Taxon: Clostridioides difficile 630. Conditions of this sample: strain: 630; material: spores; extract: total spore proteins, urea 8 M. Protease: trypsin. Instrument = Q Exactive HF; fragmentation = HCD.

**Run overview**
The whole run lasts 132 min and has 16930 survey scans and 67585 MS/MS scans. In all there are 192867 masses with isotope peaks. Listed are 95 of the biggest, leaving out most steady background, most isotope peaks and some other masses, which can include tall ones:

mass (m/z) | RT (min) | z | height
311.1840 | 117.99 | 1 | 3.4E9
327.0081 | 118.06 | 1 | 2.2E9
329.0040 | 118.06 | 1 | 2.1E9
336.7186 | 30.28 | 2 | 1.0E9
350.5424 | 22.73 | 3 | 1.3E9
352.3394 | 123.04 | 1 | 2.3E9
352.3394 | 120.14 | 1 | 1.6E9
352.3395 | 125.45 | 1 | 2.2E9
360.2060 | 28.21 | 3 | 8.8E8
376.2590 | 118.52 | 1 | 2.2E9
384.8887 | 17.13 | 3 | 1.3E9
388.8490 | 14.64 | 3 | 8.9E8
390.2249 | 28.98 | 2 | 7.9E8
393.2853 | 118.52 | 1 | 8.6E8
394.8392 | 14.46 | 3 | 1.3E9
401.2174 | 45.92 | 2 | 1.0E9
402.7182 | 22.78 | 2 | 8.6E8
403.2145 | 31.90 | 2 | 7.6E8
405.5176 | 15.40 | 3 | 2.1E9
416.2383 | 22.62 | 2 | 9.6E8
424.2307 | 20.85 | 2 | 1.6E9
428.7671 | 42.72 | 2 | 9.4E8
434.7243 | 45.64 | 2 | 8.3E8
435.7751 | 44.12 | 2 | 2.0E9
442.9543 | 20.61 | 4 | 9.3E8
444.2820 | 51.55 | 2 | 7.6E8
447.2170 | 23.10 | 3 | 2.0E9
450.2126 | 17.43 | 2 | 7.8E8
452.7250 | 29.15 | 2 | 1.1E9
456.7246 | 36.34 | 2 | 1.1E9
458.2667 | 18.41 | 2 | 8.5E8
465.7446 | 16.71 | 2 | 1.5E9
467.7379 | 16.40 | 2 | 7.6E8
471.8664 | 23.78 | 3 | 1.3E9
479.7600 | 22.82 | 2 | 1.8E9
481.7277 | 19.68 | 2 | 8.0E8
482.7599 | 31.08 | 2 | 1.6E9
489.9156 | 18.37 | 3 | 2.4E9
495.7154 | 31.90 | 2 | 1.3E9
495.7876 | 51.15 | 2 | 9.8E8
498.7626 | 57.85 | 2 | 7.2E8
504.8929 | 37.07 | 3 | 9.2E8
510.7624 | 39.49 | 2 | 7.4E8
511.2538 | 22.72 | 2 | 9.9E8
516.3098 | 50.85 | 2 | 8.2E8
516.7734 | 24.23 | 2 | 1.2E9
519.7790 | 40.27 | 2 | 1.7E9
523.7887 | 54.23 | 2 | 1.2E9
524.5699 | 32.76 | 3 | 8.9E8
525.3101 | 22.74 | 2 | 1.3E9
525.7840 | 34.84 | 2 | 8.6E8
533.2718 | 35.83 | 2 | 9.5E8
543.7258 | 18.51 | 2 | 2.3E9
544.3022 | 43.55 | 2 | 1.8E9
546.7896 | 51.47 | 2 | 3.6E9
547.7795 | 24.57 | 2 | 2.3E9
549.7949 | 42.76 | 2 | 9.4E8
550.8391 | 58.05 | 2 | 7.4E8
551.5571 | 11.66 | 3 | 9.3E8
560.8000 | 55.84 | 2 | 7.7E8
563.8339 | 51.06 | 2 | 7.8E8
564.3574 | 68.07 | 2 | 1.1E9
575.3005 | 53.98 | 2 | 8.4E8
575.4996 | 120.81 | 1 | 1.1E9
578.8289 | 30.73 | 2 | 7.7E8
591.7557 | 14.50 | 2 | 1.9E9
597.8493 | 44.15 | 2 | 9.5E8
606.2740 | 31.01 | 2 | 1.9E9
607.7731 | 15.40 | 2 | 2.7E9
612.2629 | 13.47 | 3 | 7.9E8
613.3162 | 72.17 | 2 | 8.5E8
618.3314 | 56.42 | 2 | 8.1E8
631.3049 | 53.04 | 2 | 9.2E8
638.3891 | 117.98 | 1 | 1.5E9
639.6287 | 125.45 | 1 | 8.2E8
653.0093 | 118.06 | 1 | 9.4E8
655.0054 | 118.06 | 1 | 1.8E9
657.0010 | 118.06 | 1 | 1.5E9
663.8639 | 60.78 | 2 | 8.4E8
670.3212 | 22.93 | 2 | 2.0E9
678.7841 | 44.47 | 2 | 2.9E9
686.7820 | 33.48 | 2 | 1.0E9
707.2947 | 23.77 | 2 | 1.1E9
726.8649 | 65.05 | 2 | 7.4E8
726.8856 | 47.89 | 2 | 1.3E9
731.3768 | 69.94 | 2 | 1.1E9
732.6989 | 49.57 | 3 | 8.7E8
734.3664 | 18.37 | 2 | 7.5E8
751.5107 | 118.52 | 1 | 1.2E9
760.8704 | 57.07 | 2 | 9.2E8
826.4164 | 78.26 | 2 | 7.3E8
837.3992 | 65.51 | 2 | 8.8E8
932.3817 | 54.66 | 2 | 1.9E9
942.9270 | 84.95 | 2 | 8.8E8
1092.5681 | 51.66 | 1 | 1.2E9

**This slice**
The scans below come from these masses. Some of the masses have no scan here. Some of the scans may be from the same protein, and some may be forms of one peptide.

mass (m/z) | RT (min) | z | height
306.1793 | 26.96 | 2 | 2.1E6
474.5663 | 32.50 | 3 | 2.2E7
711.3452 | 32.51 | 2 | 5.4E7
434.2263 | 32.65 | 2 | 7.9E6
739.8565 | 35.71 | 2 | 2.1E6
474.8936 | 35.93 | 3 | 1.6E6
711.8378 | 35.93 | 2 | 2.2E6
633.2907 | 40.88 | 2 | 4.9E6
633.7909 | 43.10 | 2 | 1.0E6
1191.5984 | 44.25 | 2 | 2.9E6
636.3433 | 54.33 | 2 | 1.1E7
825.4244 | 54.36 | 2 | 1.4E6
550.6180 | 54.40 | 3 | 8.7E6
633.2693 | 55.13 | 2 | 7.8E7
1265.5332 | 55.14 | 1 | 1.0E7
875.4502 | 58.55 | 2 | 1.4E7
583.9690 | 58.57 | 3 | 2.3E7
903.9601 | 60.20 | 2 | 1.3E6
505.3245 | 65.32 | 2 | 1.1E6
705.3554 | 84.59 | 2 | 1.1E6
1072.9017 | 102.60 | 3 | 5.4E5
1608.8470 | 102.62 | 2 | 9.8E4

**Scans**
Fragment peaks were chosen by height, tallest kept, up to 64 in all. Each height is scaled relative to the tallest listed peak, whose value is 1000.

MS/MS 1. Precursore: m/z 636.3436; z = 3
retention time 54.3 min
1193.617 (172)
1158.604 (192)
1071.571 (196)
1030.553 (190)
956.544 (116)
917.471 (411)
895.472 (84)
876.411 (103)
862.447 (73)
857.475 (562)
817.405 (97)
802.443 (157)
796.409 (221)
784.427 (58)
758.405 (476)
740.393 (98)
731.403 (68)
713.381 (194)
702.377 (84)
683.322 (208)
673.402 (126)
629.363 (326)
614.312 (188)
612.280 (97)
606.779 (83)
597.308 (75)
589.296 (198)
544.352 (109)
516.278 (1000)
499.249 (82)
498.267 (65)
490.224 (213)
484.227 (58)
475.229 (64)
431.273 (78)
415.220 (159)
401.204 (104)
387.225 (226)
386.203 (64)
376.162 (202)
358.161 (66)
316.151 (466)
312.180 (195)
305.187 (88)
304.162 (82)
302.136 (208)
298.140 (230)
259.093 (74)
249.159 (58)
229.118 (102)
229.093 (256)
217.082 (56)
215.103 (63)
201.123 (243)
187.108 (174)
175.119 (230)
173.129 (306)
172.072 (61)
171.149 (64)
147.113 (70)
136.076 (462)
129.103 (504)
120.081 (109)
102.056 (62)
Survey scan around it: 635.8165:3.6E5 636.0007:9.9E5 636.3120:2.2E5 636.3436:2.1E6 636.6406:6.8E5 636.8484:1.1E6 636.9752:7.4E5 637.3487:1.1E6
Peptide candidates:
1) GAKEEVVYLDEELQKR at M+1 | fairly confident, 90%
Peak labels: 175.119: y1+ +R; 431.273: y3+ +QK; 544.352: y4+ +L; 673.402: y5+ +E; 802.443: y6+ +E; 917.471: y7+ +D; 1030.553: y8+ +L; 1193.617: y9+ +Y; 597.308: y9++; 386.203: b4+; 614.312: b6+ +EV; 713.381: b7+ +V; 784.427: y6-H2O+; 358.161: int. EEV; 102.056: Imm-E; 136.076: Imm-Y

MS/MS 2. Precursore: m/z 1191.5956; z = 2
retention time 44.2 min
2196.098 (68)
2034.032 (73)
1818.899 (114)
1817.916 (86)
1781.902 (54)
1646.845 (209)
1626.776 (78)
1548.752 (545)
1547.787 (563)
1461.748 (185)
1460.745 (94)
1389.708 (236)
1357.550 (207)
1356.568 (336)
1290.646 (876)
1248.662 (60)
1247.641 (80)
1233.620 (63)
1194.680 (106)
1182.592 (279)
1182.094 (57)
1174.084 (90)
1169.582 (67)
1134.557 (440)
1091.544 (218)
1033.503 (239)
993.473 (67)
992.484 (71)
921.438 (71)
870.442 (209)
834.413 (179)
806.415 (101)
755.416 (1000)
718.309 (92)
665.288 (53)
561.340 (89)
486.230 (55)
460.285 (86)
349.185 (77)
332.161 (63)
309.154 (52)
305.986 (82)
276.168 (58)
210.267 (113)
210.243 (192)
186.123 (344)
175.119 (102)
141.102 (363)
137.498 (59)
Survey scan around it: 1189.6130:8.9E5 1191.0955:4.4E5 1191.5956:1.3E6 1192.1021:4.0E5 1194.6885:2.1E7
Peptide candidates: no confident match

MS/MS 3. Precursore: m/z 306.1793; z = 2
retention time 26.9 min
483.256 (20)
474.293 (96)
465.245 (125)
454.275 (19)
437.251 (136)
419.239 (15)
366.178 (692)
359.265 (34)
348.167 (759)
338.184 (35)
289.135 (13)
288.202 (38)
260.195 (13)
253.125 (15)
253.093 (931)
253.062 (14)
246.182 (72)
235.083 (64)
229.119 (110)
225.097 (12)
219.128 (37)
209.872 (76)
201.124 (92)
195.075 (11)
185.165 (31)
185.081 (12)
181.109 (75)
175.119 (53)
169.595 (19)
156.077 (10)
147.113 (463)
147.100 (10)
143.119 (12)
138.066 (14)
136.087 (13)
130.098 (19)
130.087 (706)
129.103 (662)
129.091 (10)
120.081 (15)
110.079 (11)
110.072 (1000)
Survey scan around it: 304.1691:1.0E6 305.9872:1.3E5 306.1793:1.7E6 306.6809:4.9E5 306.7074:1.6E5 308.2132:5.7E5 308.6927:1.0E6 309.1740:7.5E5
Peptide candidates: no confident match

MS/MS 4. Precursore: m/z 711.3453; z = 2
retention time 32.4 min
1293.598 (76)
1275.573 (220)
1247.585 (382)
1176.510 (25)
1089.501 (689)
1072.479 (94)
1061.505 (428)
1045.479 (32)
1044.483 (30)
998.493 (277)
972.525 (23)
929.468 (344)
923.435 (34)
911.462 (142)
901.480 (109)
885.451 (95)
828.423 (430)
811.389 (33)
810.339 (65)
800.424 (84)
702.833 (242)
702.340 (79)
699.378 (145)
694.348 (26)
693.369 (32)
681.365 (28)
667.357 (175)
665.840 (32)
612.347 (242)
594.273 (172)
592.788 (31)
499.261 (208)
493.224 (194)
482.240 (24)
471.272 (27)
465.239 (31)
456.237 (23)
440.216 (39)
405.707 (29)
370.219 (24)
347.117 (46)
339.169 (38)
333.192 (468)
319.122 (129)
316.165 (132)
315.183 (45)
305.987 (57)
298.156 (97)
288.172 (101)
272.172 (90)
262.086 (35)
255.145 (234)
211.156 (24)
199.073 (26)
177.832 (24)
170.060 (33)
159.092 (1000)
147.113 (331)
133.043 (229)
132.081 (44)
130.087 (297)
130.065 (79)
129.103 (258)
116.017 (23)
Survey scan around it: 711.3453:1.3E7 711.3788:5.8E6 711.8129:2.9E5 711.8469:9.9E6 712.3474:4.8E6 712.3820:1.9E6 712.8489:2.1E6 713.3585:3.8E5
Peptide candidates:
1) RVNEISETC(cam)WK | confident, 99%
Peak labels: 147.113: y1+ +K; 333.192: y2+ +W; 493.224: y3+ +C(cam); 594.273: y4+ +T; 810.339: y6+ +SE; 923.435: y7+ +I; 370.219: b3+ +RVN; 499.261: b4+ +E; 612.347: b5+ +I; 699.378: b6+ +S; 828.423: b7+ +E; 929.468: b8+ +T; 465.239: b8++; 1089.501: b9+ +C(cam); 1275.573: b10+ +W; 129.103: y1-H2O+; 130.087: y1-NH3+; 315.183: y2-H2O+; 316.165: y2-NH3+; 1247.585: y10-H2O+; 482.240: b4-NH3+; 681.365: b6-H2O+; 811.389: b7-NH3+; 405.707: b7-H2O++; 911.462: b8-H2O+; 456.237: b8-H2O++; 1072.479: b9-NH3+; 800.424: a7+; 901.480: a8+; 1061.505: a9+; 702.340: precursor-H2O++; 702.833: precursor-NH3++; 262.086: int. TC(cam); 319.122: int. C(cam)W-CO; 347.117: int. C(cam)W; 133.043: Imm-C(cam); 159.092: Imm-W

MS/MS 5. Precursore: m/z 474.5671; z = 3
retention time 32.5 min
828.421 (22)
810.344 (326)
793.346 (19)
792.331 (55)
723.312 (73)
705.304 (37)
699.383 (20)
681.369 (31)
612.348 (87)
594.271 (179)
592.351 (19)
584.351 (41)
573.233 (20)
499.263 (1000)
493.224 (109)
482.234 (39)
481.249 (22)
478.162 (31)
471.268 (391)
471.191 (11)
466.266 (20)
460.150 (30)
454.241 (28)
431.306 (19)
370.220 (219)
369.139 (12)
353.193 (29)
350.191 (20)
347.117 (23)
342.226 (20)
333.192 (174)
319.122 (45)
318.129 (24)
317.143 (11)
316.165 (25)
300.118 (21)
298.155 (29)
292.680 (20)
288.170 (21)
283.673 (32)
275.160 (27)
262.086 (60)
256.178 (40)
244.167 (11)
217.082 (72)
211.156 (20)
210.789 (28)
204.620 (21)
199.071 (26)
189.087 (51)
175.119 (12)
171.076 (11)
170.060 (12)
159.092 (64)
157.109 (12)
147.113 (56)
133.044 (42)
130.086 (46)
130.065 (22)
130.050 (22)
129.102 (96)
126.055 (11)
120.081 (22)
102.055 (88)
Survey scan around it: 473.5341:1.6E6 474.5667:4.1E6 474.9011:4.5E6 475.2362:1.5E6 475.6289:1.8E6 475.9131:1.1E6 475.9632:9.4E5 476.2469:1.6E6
Same neutral mass as scan 4, at another charge and at about the same time. Shared peaks include scan 4's b5+, b6+, b7+, y1+, y2+, y3+, y4+ and y6+.
Peptide candidates:
1) RVNEISETC(cam)WK | confident, 99%
Peak labels: 147.113: y1+ +K; 333.192: y2+ +W; 493.224: y3+ +C(cam); 594.271: y4+ +T; 723.312: y5+ +E; 810.344: y6+ +S; 256.178: b2+ +RV; 370.220: b3+ +N; 499.263: b4+ +E; 612.348: b5+ +I; 699.383: b6+ +S; 350.191: b6++; 828.421: b7+ +E; 129.102: y1-H2O+; 130.086: y1-NH3+; 316.165: y2-NH3+; 705.304: y5-H2O+; 792.331: y6-H2O+; 120.081: b2-NH3++; 353.193: b3-NH3+; 481.249: b4-H2O+; 482.234: b4-NH3+; 681.369: b6-H2O+; 342.226: a3+; 471.268: a4+; 584.351: a5+; 189.087: int. SE-CO; 199.071: int. SE-H2O; 217.082: int. SE; 262.086: int. TC(cam); 300.118: int. SET-H2O; 318.129: int. SET; 319.122: int. C(cam)W-CO; 347.117: int. C(cam)W; 478.162: int. SETC(cam); 102.055: Imm-E; 133.044: Imm-C(cam); 159.092: Imm-W

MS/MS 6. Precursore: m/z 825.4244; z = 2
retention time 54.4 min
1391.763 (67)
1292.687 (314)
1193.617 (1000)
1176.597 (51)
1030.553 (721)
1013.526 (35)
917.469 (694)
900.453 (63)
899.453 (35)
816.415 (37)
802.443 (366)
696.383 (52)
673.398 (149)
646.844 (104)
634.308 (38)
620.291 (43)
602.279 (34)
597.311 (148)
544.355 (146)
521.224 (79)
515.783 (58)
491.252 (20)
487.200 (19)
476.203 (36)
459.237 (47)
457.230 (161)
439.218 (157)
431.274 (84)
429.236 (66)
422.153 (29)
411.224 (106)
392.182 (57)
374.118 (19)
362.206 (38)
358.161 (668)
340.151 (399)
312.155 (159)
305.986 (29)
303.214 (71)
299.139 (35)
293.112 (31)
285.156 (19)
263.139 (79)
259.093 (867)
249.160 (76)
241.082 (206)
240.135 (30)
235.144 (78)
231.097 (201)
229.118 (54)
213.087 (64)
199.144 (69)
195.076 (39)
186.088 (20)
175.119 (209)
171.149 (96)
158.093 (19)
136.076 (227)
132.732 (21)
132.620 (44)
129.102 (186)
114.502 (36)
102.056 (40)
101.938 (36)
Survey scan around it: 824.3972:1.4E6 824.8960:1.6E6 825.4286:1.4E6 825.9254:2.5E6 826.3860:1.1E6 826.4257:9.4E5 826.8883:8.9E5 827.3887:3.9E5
Peptide candidates:
1) EEVVYLDEELQKR | confident, 99%
Peak labels: 175.119: y1+ +R; 303.214: y2+ +K; 431.274: y3+ +Q; 544.355: y4+ +L; 673.398: y5+ +E; 802.443: y6+ +E; 917.469: y7+ +D; 459.237: y7++; 1030.553: y8+ +L; 515.783: y8++; 1193.617: y9+ +Y; 597.311: y9++; 1292.687: y10+ +V; 646.844: y10++; 1391.763: y11+ +V; 696.383: y11++; 259.093: b2+ +EE; 358.161: b3+ +V; 457.230: b4+ +V; 620.291: b5+ +Y; 158.093: y1-NH3+; 899.453: y7-H2O+; 900.453: y7-NH3+; 1013.526: y8-NH3+; 1176.597: y9-NH3+; 241.082: b2-H2O+; 340.151: b3-H2O+; 439.218: b4-H2O+; 602.279: b5-H2O+; 102.056: a1+; 231.097: a2+; 429.236: a4+; 816.415: precursor-H2O++; 171.149: int. VV-CO; 199.144: int. VV; 229.118: int. EV; 235.144: int. VY-CO; 263.139: int. VY; 362.206: int. VVY; 374.118: int. DEE; 392.182: int. YLD; 491.252: int. EVVY; 521.224: int. YLDE; 136.076: Imm-Y

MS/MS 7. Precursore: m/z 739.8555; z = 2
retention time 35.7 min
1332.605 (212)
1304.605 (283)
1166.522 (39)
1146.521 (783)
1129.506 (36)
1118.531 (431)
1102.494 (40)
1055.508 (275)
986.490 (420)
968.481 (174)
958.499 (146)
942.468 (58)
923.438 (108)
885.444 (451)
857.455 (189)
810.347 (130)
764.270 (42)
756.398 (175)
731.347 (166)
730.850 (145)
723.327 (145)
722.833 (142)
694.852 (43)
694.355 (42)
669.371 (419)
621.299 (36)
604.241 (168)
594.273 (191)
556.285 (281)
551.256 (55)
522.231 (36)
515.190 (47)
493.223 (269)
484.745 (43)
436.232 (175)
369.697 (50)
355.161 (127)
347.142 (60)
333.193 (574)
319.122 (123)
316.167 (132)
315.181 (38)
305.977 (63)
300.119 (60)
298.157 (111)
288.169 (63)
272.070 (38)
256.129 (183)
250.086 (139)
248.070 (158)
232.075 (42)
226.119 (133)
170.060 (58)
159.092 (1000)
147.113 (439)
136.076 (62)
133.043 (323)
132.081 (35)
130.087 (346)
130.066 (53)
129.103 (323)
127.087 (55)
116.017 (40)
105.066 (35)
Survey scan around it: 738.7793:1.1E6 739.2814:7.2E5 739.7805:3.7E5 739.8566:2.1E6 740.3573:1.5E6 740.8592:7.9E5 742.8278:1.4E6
Against scan 5, this peptide measures about 57.02 Da heavier. The peaks in common include that scan's y1+, y2+, y3+, y4+ and y6+. Shifted by that mass: scan 5's b4+ to 556.285, b5+ to 669.371, b6+ to 756.398, b7+ to 885.444.
Peptide candidates:
1) (cam)-RVNEISETC(cam)WK | tentative, 60%
Peak labels: 147.113: y1+ +K; 333.193: y2+ +W; 493.223: y3+ +C(cam); 594.273: y4+ +T; 810.347: y6+ +SE; 923.438: y7+ +I; 1166.522: y9+ +NE; 556.285: b4+; 669.371: b5+ +I; 756.398: b6+ +S; 885.444: b7+ +E; 986.490: b8+ +T; 1146.521: b9+ +C(cam); 1332.605: b10+ +W; 129.103: y1-H2O+; 130.087: y1-NH3+; 315.181: y2-H2O+; 316.167: y2-NH3+; 369.697: b6-H2O++; 968.481: b8-H2O+; 484.745: b8-H2O++; 1129.506: b9-NH3+; 857.455: a7+; 958.499: a8+; 1118.531: a9+; 1304.605: a10+; 730.850: precursor-H2O++; 731.347: precursor-NH3++; 133.043: Imm-C(cam); 159.092: Imm-W

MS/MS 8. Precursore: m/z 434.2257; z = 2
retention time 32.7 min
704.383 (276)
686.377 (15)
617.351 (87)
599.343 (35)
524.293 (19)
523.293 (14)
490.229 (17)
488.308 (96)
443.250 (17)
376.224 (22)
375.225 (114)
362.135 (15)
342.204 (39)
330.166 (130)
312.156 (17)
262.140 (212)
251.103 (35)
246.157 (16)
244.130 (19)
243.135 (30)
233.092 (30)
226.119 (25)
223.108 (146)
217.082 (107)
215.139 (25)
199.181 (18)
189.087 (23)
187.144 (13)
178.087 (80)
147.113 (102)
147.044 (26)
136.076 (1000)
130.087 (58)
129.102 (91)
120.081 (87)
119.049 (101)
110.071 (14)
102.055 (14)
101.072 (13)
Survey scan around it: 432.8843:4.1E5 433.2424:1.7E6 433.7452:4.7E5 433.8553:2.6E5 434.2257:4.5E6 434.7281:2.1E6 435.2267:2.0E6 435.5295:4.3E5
Peptide candidates:
1) YSELLDK | confident, 99%
Peak labels: 147.113: y1+ +K; 262.140: y2+ +D; 375.225: y3+ +L; 488.308: y4+ +L; 617.351: y5+ +E; 704.383: y6+ +S; 251.103: b2+ +YS; 129.102: y1-H2O+; 130.087: y1-NH3+; 244.130: y2-H2O+; 599.343: y5-H2O+; 686.377: y6-H2O+; 233.092: b2-H2O+; 362.135: b3-H2O+; 223.108: a2+; 189.087: int. SE-CO; 215.139: int. EL-CO; 217.082: int. SE; 243.135: int. EL; 312.156: int. SEL-H2O; 330.166: int. SEL; 342.204: int. LLD; 443.250: int. SELL; 102.055: Imm-E; 136.076: Imm-Y

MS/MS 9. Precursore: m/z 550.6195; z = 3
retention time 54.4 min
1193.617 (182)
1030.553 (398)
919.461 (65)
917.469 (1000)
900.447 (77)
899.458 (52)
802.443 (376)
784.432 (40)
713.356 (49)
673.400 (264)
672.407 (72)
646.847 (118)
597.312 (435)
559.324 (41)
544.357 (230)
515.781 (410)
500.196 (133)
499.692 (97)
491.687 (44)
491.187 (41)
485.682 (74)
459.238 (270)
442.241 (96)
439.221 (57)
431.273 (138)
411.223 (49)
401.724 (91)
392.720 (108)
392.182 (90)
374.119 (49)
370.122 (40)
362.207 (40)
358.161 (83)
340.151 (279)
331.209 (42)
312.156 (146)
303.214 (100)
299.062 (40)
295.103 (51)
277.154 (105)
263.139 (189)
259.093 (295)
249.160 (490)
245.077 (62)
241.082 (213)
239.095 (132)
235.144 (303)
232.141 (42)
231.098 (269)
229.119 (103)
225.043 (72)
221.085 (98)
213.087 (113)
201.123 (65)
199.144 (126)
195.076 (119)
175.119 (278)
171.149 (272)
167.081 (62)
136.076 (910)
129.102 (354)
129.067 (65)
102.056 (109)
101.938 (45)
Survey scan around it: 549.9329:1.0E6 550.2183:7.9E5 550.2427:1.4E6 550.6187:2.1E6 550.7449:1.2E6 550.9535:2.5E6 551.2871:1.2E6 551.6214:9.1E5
The same neutral mass as scan 6, in a different charge state and at about the same time. The peaks in common include that scan's y6+, y7+, y7++, y8+, y8++, y9+, y9++ and y10++.
Peptide candidates:
1) EEVVYLDEELQKR | confident, 99%
Peak labels: 175.119: y1+ +R; 303.214: y2+ +K; 431.273: y3+ +Q; 544.357: y4+ +L; 673.400: y5+ +E; 802.443: y6+ +E; 401.724: y6++; 917.469: y7+ +D; 459.238: y7++; 1030.553: y8+ +L; 515.781: y8++; 1193.617: y9+ +Y; 597.312: y9++; 646.847: y10++ +V; 259.093: b2+ +EE; 358.161: b3+ +V; 784.432: y6-H2O+; 392.720: y6-H2O++; 899.458: y7-H2O+; 900.447: y7-NH3+; 241.082: b2-H2O+; 340.151: b3-H2O+; 439.221: b4-H2O+; 102.056: a1+; 231.098: a2+; 171.149: int. VV-CO; 199.144: int. VV; 201.123: int. EV-CO; 229.119: int. EV; 235.144: int. VY-CO; 245.077: int. DE; 249.160: int. YL-CO; 263.139: int. VY; 277.154: int. YL; 362.207: int. VVY; 374.119: int. DEE; 392.182: int. YLD; 136.076: Imm-Y

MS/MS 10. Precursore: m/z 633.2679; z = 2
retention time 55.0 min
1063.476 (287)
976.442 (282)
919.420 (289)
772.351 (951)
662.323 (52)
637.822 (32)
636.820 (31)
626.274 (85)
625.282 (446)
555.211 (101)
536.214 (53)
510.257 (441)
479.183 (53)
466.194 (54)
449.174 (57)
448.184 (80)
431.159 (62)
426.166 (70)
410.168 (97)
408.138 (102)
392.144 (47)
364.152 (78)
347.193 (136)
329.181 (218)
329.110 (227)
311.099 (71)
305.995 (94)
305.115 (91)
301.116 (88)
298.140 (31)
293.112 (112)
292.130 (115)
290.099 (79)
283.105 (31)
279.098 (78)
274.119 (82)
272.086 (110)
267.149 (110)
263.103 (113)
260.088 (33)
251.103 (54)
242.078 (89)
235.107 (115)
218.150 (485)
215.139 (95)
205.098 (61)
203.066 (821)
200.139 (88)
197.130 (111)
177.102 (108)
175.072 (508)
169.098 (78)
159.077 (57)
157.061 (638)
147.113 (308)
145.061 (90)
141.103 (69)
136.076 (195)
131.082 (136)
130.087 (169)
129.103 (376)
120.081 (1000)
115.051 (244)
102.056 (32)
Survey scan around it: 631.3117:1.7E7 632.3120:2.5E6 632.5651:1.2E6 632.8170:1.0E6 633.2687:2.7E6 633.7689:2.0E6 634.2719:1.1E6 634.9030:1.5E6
Peptide candidates:
1) SDSGFFDYEAK | confident, 99%
Peak labels: 147.113: y1+ +K; 218.150: y2+ +A; 347.193: y3+ +E; 510.257: y4+ +Y; 625.282: y5+ +D; 772.351: y6+ +F; 919.420: y7+ +F; 976.442: y8+ +G; 1063.476: y9+ +S; 203.066: b2+ +SD; 290.099: b3+ +S; 129.103: y1-H2O+; 130.087: y1-NH3+; 200.139: y2-H2O+; 329.181: y3-H2O+; 272.086: b3-H2O+; 329.110: b4-H2O+; 175.072: a2+; 145.061: int. SG; 177.102: int. GF-CO; 205.098: int. GF; 235.107: int. FD-CO; 242.078: int. DSG-H2O; 251.103: int. DY-CO; 260.088: int. DSG; 263.103: int. FD; 274.119: int. SGF-H2O; 279.098: int. DY; 292.130: int. SGF; 293.112: int. YE; 364.152: int. YEA; 408.138: int. DYE; 426.166: int. FDY; 555.211: int. FDYE; 102.056: Imm-E; 120.081: Imm-F; 136.076: Imm-Y

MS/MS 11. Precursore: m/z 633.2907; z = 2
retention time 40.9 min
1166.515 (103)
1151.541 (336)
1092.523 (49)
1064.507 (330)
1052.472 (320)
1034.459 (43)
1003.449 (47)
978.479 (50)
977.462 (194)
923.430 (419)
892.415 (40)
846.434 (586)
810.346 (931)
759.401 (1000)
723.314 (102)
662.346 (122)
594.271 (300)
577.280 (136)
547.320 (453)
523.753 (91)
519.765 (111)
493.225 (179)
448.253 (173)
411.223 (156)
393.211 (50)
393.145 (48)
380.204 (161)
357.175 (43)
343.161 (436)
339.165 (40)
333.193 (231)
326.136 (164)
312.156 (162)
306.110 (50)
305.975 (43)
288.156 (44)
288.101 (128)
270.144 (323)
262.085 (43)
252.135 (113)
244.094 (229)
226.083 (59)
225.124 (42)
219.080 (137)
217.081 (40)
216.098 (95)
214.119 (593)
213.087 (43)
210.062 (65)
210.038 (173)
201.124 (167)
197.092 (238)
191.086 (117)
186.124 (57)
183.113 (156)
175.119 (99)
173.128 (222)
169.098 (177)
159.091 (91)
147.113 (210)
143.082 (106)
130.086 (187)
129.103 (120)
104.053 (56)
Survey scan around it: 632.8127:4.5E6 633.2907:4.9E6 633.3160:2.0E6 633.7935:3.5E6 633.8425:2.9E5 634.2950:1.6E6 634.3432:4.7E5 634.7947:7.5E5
Against scan 4, the neutral mass is about 156.11 Da lighter. Shared peaks include that scan's y1+, y2+, y3+, y4+, y6+ and y7+. Moved by the same mass: scan 4's b4+ to 343.161 (b3+ here).
Peptide candidates:
1) VNEISETC(cam)WK | fairly confident, 90%
Peak labels: 147.113: y1+ +K; 333.193: y2+ +W; 493.225: y3+ +C(cam); 594.271: y4+ +T; 723.314: y5+ +E; 810.346: y6+ +S; 923.430: y7+ +I; 1052.472: y8+ +E; 1166.515: y9+ +N; 214.119: b2+ +VN; 343.161: b3+ +E; 129.103: y1-H2O+; 130.086: y1-NH3+; 1034.459: y8-H2O+; 197.092: b2-NH3+; 326.136: b3-NH3+; 186.124: a2+; 339.165: int. NEI-H2O; 357.175: int. NEI; 159.091: Imm-W
Further peaks fit a co-eluting peptide: ISSMSPDVSVSR, charge 2, m/z 632.81; its peaks: 175.119: y1+; 201.124: b2+; 288.156: b3+; 448.253: y4+; 547.320: y5+; 662.346: y6+; 759.401: y7+; 846.434: y8+; 1064.507: y10+; 1151.541: y11+

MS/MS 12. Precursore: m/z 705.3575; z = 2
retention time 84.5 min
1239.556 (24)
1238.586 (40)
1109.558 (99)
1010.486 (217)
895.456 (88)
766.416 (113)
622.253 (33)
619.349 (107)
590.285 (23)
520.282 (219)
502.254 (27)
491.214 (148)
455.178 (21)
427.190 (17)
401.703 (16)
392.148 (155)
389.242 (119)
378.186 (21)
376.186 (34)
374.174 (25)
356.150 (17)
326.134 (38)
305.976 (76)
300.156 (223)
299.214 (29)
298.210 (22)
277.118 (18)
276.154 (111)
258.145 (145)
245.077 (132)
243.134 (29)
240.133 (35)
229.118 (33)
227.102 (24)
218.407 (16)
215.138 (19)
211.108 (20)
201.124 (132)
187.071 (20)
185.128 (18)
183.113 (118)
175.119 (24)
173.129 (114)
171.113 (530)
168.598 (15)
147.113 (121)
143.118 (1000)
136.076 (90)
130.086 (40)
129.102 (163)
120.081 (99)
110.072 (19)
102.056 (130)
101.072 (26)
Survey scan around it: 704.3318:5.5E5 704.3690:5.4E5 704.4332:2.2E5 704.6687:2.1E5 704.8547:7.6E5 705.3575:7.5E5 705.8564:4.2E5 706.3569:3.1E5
Peptide candidates:
1) GLEVDEFVMIEK at M+1 | confident, 99%
Peak labels: 147.113: y1+ +K; 276.154: y2+ +E; 389.242: y3+ +I; 520.282: y4+ +M; 619.349: y5+ +V; 766.416: y6+ +F; 895.456: y7+ +E; 1010.486: y8+ +D; 1109.558: y9+ +V; 1238.586: y10+ +E; 171.113: b2+ +GL; 300.156: b3+ +E; 129.102: y1-H2O+; 130.086: y1-NH3+; 258.145: y2-H2O+; 143.118: a2+; 201.124: int. EV-CO; 211.108: int. EV-H2O; 215.138: int. LE-CO; 229.118: int. EV; 243.134: int. LE; 245.077: int. DE; 277.118: int. EF; 374.174: int. MIE; 376.186: int. EFV; 378.186: int. FVM; 392.148: int. DEF; 491.214: int. VDEF; 102.056: Imm-E; 120.081: Imm-F

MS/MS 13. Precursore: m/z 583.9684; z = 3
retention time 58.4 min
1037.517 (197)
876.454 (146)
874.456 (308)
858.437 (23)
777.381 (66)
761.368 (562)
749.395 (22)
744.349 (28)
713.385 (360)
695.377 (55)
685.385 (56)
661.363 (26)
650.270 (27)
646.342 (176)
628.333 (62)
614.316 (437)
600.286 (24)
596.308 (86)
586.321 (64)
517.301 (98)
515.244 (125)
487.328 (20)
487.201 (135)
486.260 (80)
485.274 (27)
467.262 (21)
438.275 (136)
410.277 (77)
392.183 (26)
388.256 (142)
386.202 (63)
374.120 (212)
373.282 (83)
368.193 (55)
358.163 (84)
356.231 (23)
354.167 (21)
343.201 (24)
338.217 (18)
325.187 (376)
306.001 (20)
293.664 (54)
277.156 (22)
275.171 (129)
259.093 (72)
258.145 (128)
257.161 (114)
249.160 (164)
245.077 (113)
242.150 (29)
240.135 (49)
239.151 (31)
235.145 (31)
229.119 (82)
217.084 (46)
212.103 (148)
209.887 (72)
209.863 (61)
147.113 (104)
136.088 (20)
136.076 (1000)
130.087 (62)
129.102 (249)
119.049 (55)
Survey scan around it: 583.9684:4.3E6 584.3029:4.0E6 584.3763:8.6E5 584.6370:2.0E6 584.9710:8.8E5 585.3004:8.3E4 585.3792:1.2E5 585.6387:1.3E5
Peptide candidates:
1) GAKEEVVYLDEELQK | confident, 99%
Peak labels: 147.113: y1+ +K; 275.171: y2+ +Q; 388.256: y3+ +L; 517.301: y4+ +E; 646.342: y5+ +E; 761.368: y6+ +D; 874.456: y7+ +L; 1037.517: y8+ +Y; 257.161: b3+ +GAK; 386.202: b4+ +E; 515.244: b5+ +E; 614.316: b6+ +V; 713.385: b7+ +V; 876.454: b8+ +Y; 129.102: y1-H2O+; 130.087: y1-NH3+; 258.145: y2-NH3+; 628.333: y5-H2O+; 744.349: y6-NH3+; 239.151: b3-H2O+; 240.135: b3-NH3+; 368.193: b4-H2O+; 596.308: b6-H2O+; 695.377: b7-H2O+; 858.437: b8-H2O+; 486.260: b9-H2O++; 586.321: a6+; 685.385: a7+; 217.084: int. DE-CO; 229.119: int. EV; 242.150: int. LQ; 245.077: int. DE; 249.160: int. YL-CO; 259.093: int. EE; 277.156: int. YL; 358.163: int. EEV; 374.120: int. DEE; 392.183: int. YLD; 487.201: int. LDEE; 136.076: Imm-Y

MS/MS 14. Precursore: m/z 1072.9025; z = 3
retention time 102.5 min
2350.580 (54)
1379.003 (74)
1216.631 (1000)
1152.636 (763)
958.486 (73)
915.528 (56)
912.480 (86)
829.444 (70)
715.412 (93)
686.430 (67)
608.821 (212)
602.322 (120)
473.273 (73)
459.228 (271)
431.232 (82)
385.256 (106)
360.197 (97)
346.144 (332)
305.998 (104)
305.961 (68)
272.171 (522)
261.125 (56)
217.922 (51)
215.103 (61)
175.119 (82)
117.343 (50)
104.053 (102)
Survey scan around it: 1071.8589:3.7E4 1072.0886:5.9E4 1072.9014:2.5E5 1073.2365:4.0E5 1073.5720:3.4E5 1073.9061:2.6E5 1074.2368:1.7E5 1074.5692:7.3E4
Peptide candidates:
1) VDMIISEGIPYVLELNTLPGM(ox)TQTSLIPR | fairly confident, 90%
Peak labels: 175.119: y1+ +R; 272.171: y2+ +P; 385.256: y3+ +I; 915.528: y8+; 1216.631: y11+ +PGM(ox); 608.821: y11++; 829.444: y15++; 215.103: b2+ +VD; 346.144: b3+ +M; 459.228: b4+ +I; 958.486: b9+; 1152.636: y11-CH4SO+; 431.232: a4+; 261.125: int. PY; 473.273: int. IPYV; 602.322: int. PYVLE; 104.053: Imm-M

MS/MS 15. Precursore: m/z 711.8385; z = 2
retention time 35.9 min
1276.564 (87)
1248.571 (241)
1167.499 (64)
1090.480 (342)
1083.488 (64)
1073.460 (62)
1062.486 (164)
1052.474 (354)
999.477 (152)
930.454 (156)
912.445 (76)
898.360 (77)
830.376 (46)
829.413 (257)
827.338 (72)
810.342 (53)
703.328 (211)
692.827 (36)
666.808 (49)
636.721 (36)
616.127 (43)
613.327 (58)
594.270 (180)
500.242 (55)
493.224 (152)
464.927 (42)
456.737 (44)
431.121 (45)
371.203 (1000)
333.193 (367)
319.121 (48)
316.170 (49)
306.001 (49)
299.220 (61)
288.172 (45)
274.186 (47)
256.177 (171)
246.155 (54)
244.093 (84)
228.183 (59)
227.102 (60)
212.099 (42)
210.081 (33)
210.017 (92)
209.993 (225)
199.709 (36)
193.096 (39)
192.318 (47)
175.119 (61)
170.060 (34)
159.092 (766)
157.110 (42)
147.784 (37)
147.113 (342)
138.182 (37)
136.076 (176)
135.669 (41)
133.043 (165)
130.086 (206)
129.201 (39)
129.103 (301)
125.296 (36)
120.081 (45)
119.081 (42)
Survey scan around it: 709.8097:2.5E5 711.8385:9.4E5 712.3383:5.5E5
Compared with scan 5, the neutral mass is about 0.98 Da heavier. Recurring here: scan 5's b2+, y1+, y2+, y3+, y4+ and y6+. Shifted by that mass: that scan's b3+ to 371.203, b4+ to 500.242, b5+ to 613.327, b7+ to 829.413.
Peptide candidates:
1) RVN(deam)EISETC(cam)WK | confident, 99%
Peak labels: 147.113: y1+ +K; 333.193: y2+ +W; 493.224: y3+ +C(cam); 594.270: y4+ +T; 810.342: y6+ +SE; 1052.474: y8+ +EI; 1167.499: y9+ +N(deam); 256.177: b2+ +RV; 371.203: b3+ +N(deam); 500.242: b4+ +E; 613.327: b5+ +I; 829.413: b7+ +SE; 930.454: b8+ +T; 1090.480: b9+ +C(cam); 1276.564: b10+ +W; 129.103: y1-H2O+; 130.086: y1-NH3+; 316.170: y2-NH3+; 1248.571: y10-H2O+; 912.445: b8-H2O+; 1073.460: b9-NH3+; 228.183: a2+; 1062.486: a9+; 703.328: precursor-NH3++; 133.043: Imm-C(cam); 159.092: Imm-W

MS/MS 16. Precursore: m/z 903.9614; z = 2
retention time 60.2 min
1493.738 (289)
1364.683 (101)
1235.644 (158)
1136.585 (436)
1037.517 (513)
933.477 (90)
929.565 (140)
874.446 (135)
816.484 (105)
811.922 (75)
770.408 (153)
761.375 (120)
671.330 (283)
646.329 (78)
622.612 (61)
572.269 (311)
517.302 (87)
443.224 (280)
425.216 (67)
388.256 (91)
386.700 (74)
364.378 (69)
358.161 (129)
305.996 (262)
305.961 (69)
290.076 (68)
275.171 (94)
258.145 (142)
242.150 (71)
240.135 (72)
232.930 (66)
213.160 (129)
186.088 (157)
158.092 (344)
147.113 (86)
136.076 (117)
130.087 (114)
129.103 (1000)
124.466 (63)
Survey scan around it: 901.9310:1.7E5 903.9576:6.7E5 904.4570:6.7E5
Compared with scan 13, the neutral mass is about 57.02 Da heavier. The peaks in common include that scan's y1+, y2+, y3+, y4+, y5+, y6+, y7+ and y8+. Moved by the same mass: that scan's b4+ to 443.224, b5+ to 572.269, b6+ to 671.330, b7+ to 770.408, b8+ to 933.477.
Peptide candidates:
1) (cam)-GAKEEVVYLDEELQK | leaning, 75%
Peak labels: 147.113: y1+ +K; 275.171: y2+ +Q; 388.256: y3+ +L; 517.302: y4+ +E; 646.329: y5+ +E; 761.375: y6+ +D; 874.446: y7+ +L; 1037.517: y8+ +Y; 1136.585: y9+ +V; 1235.644: y10+ +V; 1364.683: y11+ +E; 1493.738: y12+ +E; 186.088: b2+ +(cam)-GA; 443.224: b4+ +KE; 572.269: b5+ +E; 671.330: b6+ +V; 770.408: b7+ +V; 933.477: b8+ +Y; 129.103: y1-H2O+; 130.087: y1-NH3+; 258.145: y2-NH3+; 425.216: b4-H2O+; 158.092: a2+; 242.150: int. LQ; 358.161: int. EEV; 136.076: Imm-Y

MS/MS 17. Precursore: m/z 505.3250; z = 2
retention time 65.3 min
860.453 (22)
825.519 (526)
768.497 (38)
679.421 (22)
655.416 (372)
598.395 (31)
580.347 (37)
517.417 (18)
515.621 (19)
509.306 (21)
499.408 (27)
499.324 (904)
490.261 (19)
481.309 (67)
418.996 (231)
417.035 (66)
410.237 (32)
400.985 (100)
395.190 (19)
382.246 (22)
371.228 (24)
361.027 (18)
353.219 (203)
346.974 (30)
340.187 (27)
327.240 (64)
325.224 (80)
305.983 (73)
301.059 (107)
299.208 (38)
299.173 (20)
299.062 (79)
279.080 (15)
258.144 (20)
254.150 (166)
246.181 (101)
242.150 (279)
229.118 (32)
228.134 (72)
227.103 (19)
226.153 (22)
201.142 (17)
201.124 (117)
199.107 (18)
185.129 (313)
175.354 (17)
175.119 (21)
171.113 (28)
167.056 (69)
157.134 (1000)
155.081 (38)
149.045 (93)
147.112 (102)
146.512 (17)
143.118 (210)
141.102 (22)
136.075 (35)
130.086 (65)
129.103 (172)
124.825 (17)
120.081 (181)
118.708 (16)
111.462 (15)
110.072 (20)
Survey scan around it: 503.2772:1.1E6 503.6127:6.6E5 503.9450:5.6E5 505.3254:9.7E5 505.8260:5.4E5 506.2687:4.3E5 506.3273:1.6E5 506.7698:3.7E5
Peptide candidates:
1) AIGIGVPGVVK | confident, 99%
Peak labels: 147.112: y1+ +K; 246.181: y2+ +V; 499.324: y5+ +PGV; 598.395: y6+ +V; 655.416: y7+ +G; 768.497: y8+ +I; 825.519: y9+ +G; 185.129: b2+ +AI; 242.150: b3+ +G; 129.103: y1-H2O+; 130.086: y1-NH3+; 327.240: y3-H2O+; 157.134: a2+; 143.118: int. IG-CO; 155.081: int. PG; 171.113: int. IG; 228.134: int. GIG; 254.150: int. GVP; 353.219: int. VPGV

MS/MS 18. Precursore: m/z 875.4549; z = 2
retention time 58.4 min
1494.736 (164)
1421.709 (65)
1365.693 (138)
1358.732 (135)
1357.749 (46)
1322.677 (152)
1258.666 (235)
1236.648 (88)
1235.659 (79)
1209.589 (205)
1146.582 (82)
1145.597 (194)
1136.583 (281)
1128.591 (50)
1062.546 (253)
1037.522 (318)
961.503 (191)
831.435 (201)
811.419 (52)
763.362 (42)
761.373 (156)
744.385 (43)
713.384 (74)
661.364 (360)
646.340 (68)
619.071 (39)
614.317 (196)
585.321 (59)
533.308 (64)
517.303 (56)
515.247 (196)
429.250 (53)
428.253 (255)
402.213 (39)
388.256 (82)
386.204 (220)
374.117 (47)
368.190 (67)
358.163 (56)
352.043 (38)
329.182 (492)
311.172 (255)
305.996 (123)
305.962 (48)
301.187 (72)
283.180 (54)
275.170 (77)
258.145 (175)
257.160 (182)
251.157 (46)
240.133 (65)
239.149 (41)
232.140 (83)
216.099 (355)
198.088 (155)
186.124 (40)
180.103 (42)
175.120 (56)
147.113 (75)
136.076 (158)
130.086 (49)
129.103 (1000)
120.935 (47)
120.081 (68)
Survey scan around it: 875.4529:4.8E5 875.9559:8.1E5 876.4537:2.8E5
Same neutral mass as scan 13, at another charge and at about the same time. The peaks in common include that scan's b7+, y1+, y2+, y3+, y4+, y5+, y6+ and y8+.
Peptide candidates:
1) GAKEEVVYLDEELQK | fairly confident, 90%
Peak labels: 147.113: y1+ +K; 275.170: y2+ +Q; 388.256: y3+ +L; 517.303: y4+ +E; 646.340: y5+ +E; 761.373: y6+ +D; 1037.522: y8+ +YL; 1136.583: y9+ +V; 1235.659: y10+ +V; 811.419: y13++ +KEE; 257.160: b3+ +GAK; 386.204: b4+ +E; 515.247: b5+ +E; 614.317: b6+ +V; 713.384: b7+ +V; 129.103: y1-H2O+; 130.086: y1-NH3+; 258.145: y2-NH3+; 239.149: b3-H2O+; 240.133: b3-NH3+; 368.190: b4-H2O+; 311.172: int. AKE-H2O; 329.182: int. AKE; 358.163: int. EEV; 374.117: int. DEE; 136.076: Imm-Y

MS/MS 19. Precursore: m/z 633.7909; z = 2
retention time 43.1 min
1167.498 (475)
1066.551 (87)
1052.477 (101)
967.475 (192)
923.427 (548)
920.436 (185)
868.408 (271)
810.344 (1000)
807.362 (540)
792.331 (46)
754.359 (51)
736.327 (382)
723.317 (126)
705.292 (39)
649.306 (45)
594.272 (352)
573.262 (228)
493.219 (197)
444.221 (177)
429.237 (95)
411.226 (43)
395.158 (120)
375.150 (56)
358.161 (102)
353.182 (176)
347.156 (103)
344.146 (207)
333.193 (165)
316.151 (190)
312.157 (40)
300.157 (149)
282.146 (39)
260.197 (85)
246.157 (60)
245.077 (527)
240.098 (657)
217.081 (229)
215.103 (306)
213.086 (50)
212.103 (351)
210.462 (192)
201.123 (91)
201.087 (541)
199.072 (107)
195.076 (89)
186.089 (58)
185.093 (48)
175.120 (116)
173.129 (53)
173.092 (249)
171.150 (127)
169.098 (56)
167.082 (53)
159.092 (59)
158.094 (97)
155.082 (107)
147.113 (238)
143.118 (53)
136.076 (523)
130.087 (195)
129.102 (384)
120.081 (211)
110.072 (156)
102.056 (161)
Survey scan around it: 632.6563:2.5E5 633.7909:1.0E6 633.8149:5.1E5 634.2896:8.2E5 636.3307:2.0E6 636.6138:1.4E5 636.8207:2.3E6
Compared with scan 11, the neutral mass is about 1.00 Da heavier. The peaks in common include that scan's y1+, y2+, y3+, y4+, y5+, y6+, y7+ and y8+. Moved by the same mass: that scan's y9+ to 1167.498.
Peptide candidates:
1) VN(deam)EISETC(cam)WK | fairly confident, 90%
Peak labels: 147.113: y1+ +K; 333.193: y2+ +W; 493.219: y3+ +C(cam); 594.272: y4+ +T; 723.317: y5+ +E; 810.344: y6+ +S; 923.427: y7+ +I; 1052.477: y8+ +E; 1167.498: y9+ +N(deam); 215.103: b2+ +VN(deam); 344.146: b3+ +E; 129.102: y1-H2O+; 130.087: y1-NH3+; 705.292: y5-H2O+; 792.331: y6-H2O+; 316.151: a3+; 358.161: int. N(deam)EI; 102.056: Imm-E; 159.092: Imm-W

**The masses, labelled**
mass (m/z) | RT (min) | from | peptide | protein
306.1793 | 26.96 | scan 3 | unlabelled | -
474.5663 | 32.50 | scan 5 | RVNEISETC(cam)WK | ddl
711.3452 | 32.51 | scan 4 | RVNEISETC(cam)WK | ddl
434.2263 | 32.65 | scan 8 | YSELLDK | ddl
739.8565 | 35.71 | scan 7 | (cam)-RVNEISETC(cam)WK (uncertain) | ddl, if the peptide is right
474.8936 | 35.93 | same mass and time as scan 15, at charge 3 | RVN(deam)EISETC(cam)WK | ddl
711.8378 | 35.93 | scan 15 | RVN(deam)EISETC(cam)WK | ddl
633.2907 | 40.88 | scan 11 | VNEISETC(cam)WK | ddl
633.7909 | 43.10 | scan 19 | VN(deam)EISETC(cam)WK | ddl
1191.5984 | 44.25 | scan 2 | unlabelled | -
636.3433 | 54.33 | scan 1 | GAKEEVVYLDEELQKR at M+1 | ddl
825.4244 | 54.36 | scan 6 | EEVVYLDEELQKR | ddl
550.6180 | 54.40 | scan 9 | EEVVYLDEELQKR | ddl
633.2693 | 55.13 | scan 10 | SDSGFFDYEAK | ddl
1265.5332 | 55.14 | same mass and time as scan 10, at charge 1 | SDSGFFDYEAK | ddl
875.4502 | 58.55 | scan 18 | GAKEEVVYLDEELQK | ddl
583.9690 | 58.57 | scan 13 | GAKEEVVYLDEELQK | ddl
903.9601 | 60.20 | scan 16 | (cam)-GAKEEVVYLDEELQK (uncertain) | ddl, if the peptide is right
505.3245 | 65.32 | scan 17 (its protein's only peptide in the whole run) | AIGIGVPGVVK | Transcriptional regulator, repressor ROK family (Q186E0) (rests on one peptide)
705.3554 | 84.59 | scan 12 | GLEVDEFVMIEK at M+1 | ddl
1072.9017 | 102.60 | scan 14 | VDMIISEGIPYVLELNTLPGM(ox)TQTSLIPR | ddl
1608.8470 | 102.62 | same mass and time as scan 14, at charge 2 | VDMIISEGIPYVLELNTLPGM(ox)TQTSLIPR | ddl

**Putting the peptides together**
- Scans 1, 4, 5, 6, 8, 9, 10, 11, 12, 13, 14, 15, 18 and 19: 9 peptides of D-alanine--D-alanine ligase (ddl, Q18BS9). These scans cover residues 163-174, 198-208, 214-239, 249-277 and 286-292 of its 299 residues. Scans 7 and 16 may belong here too.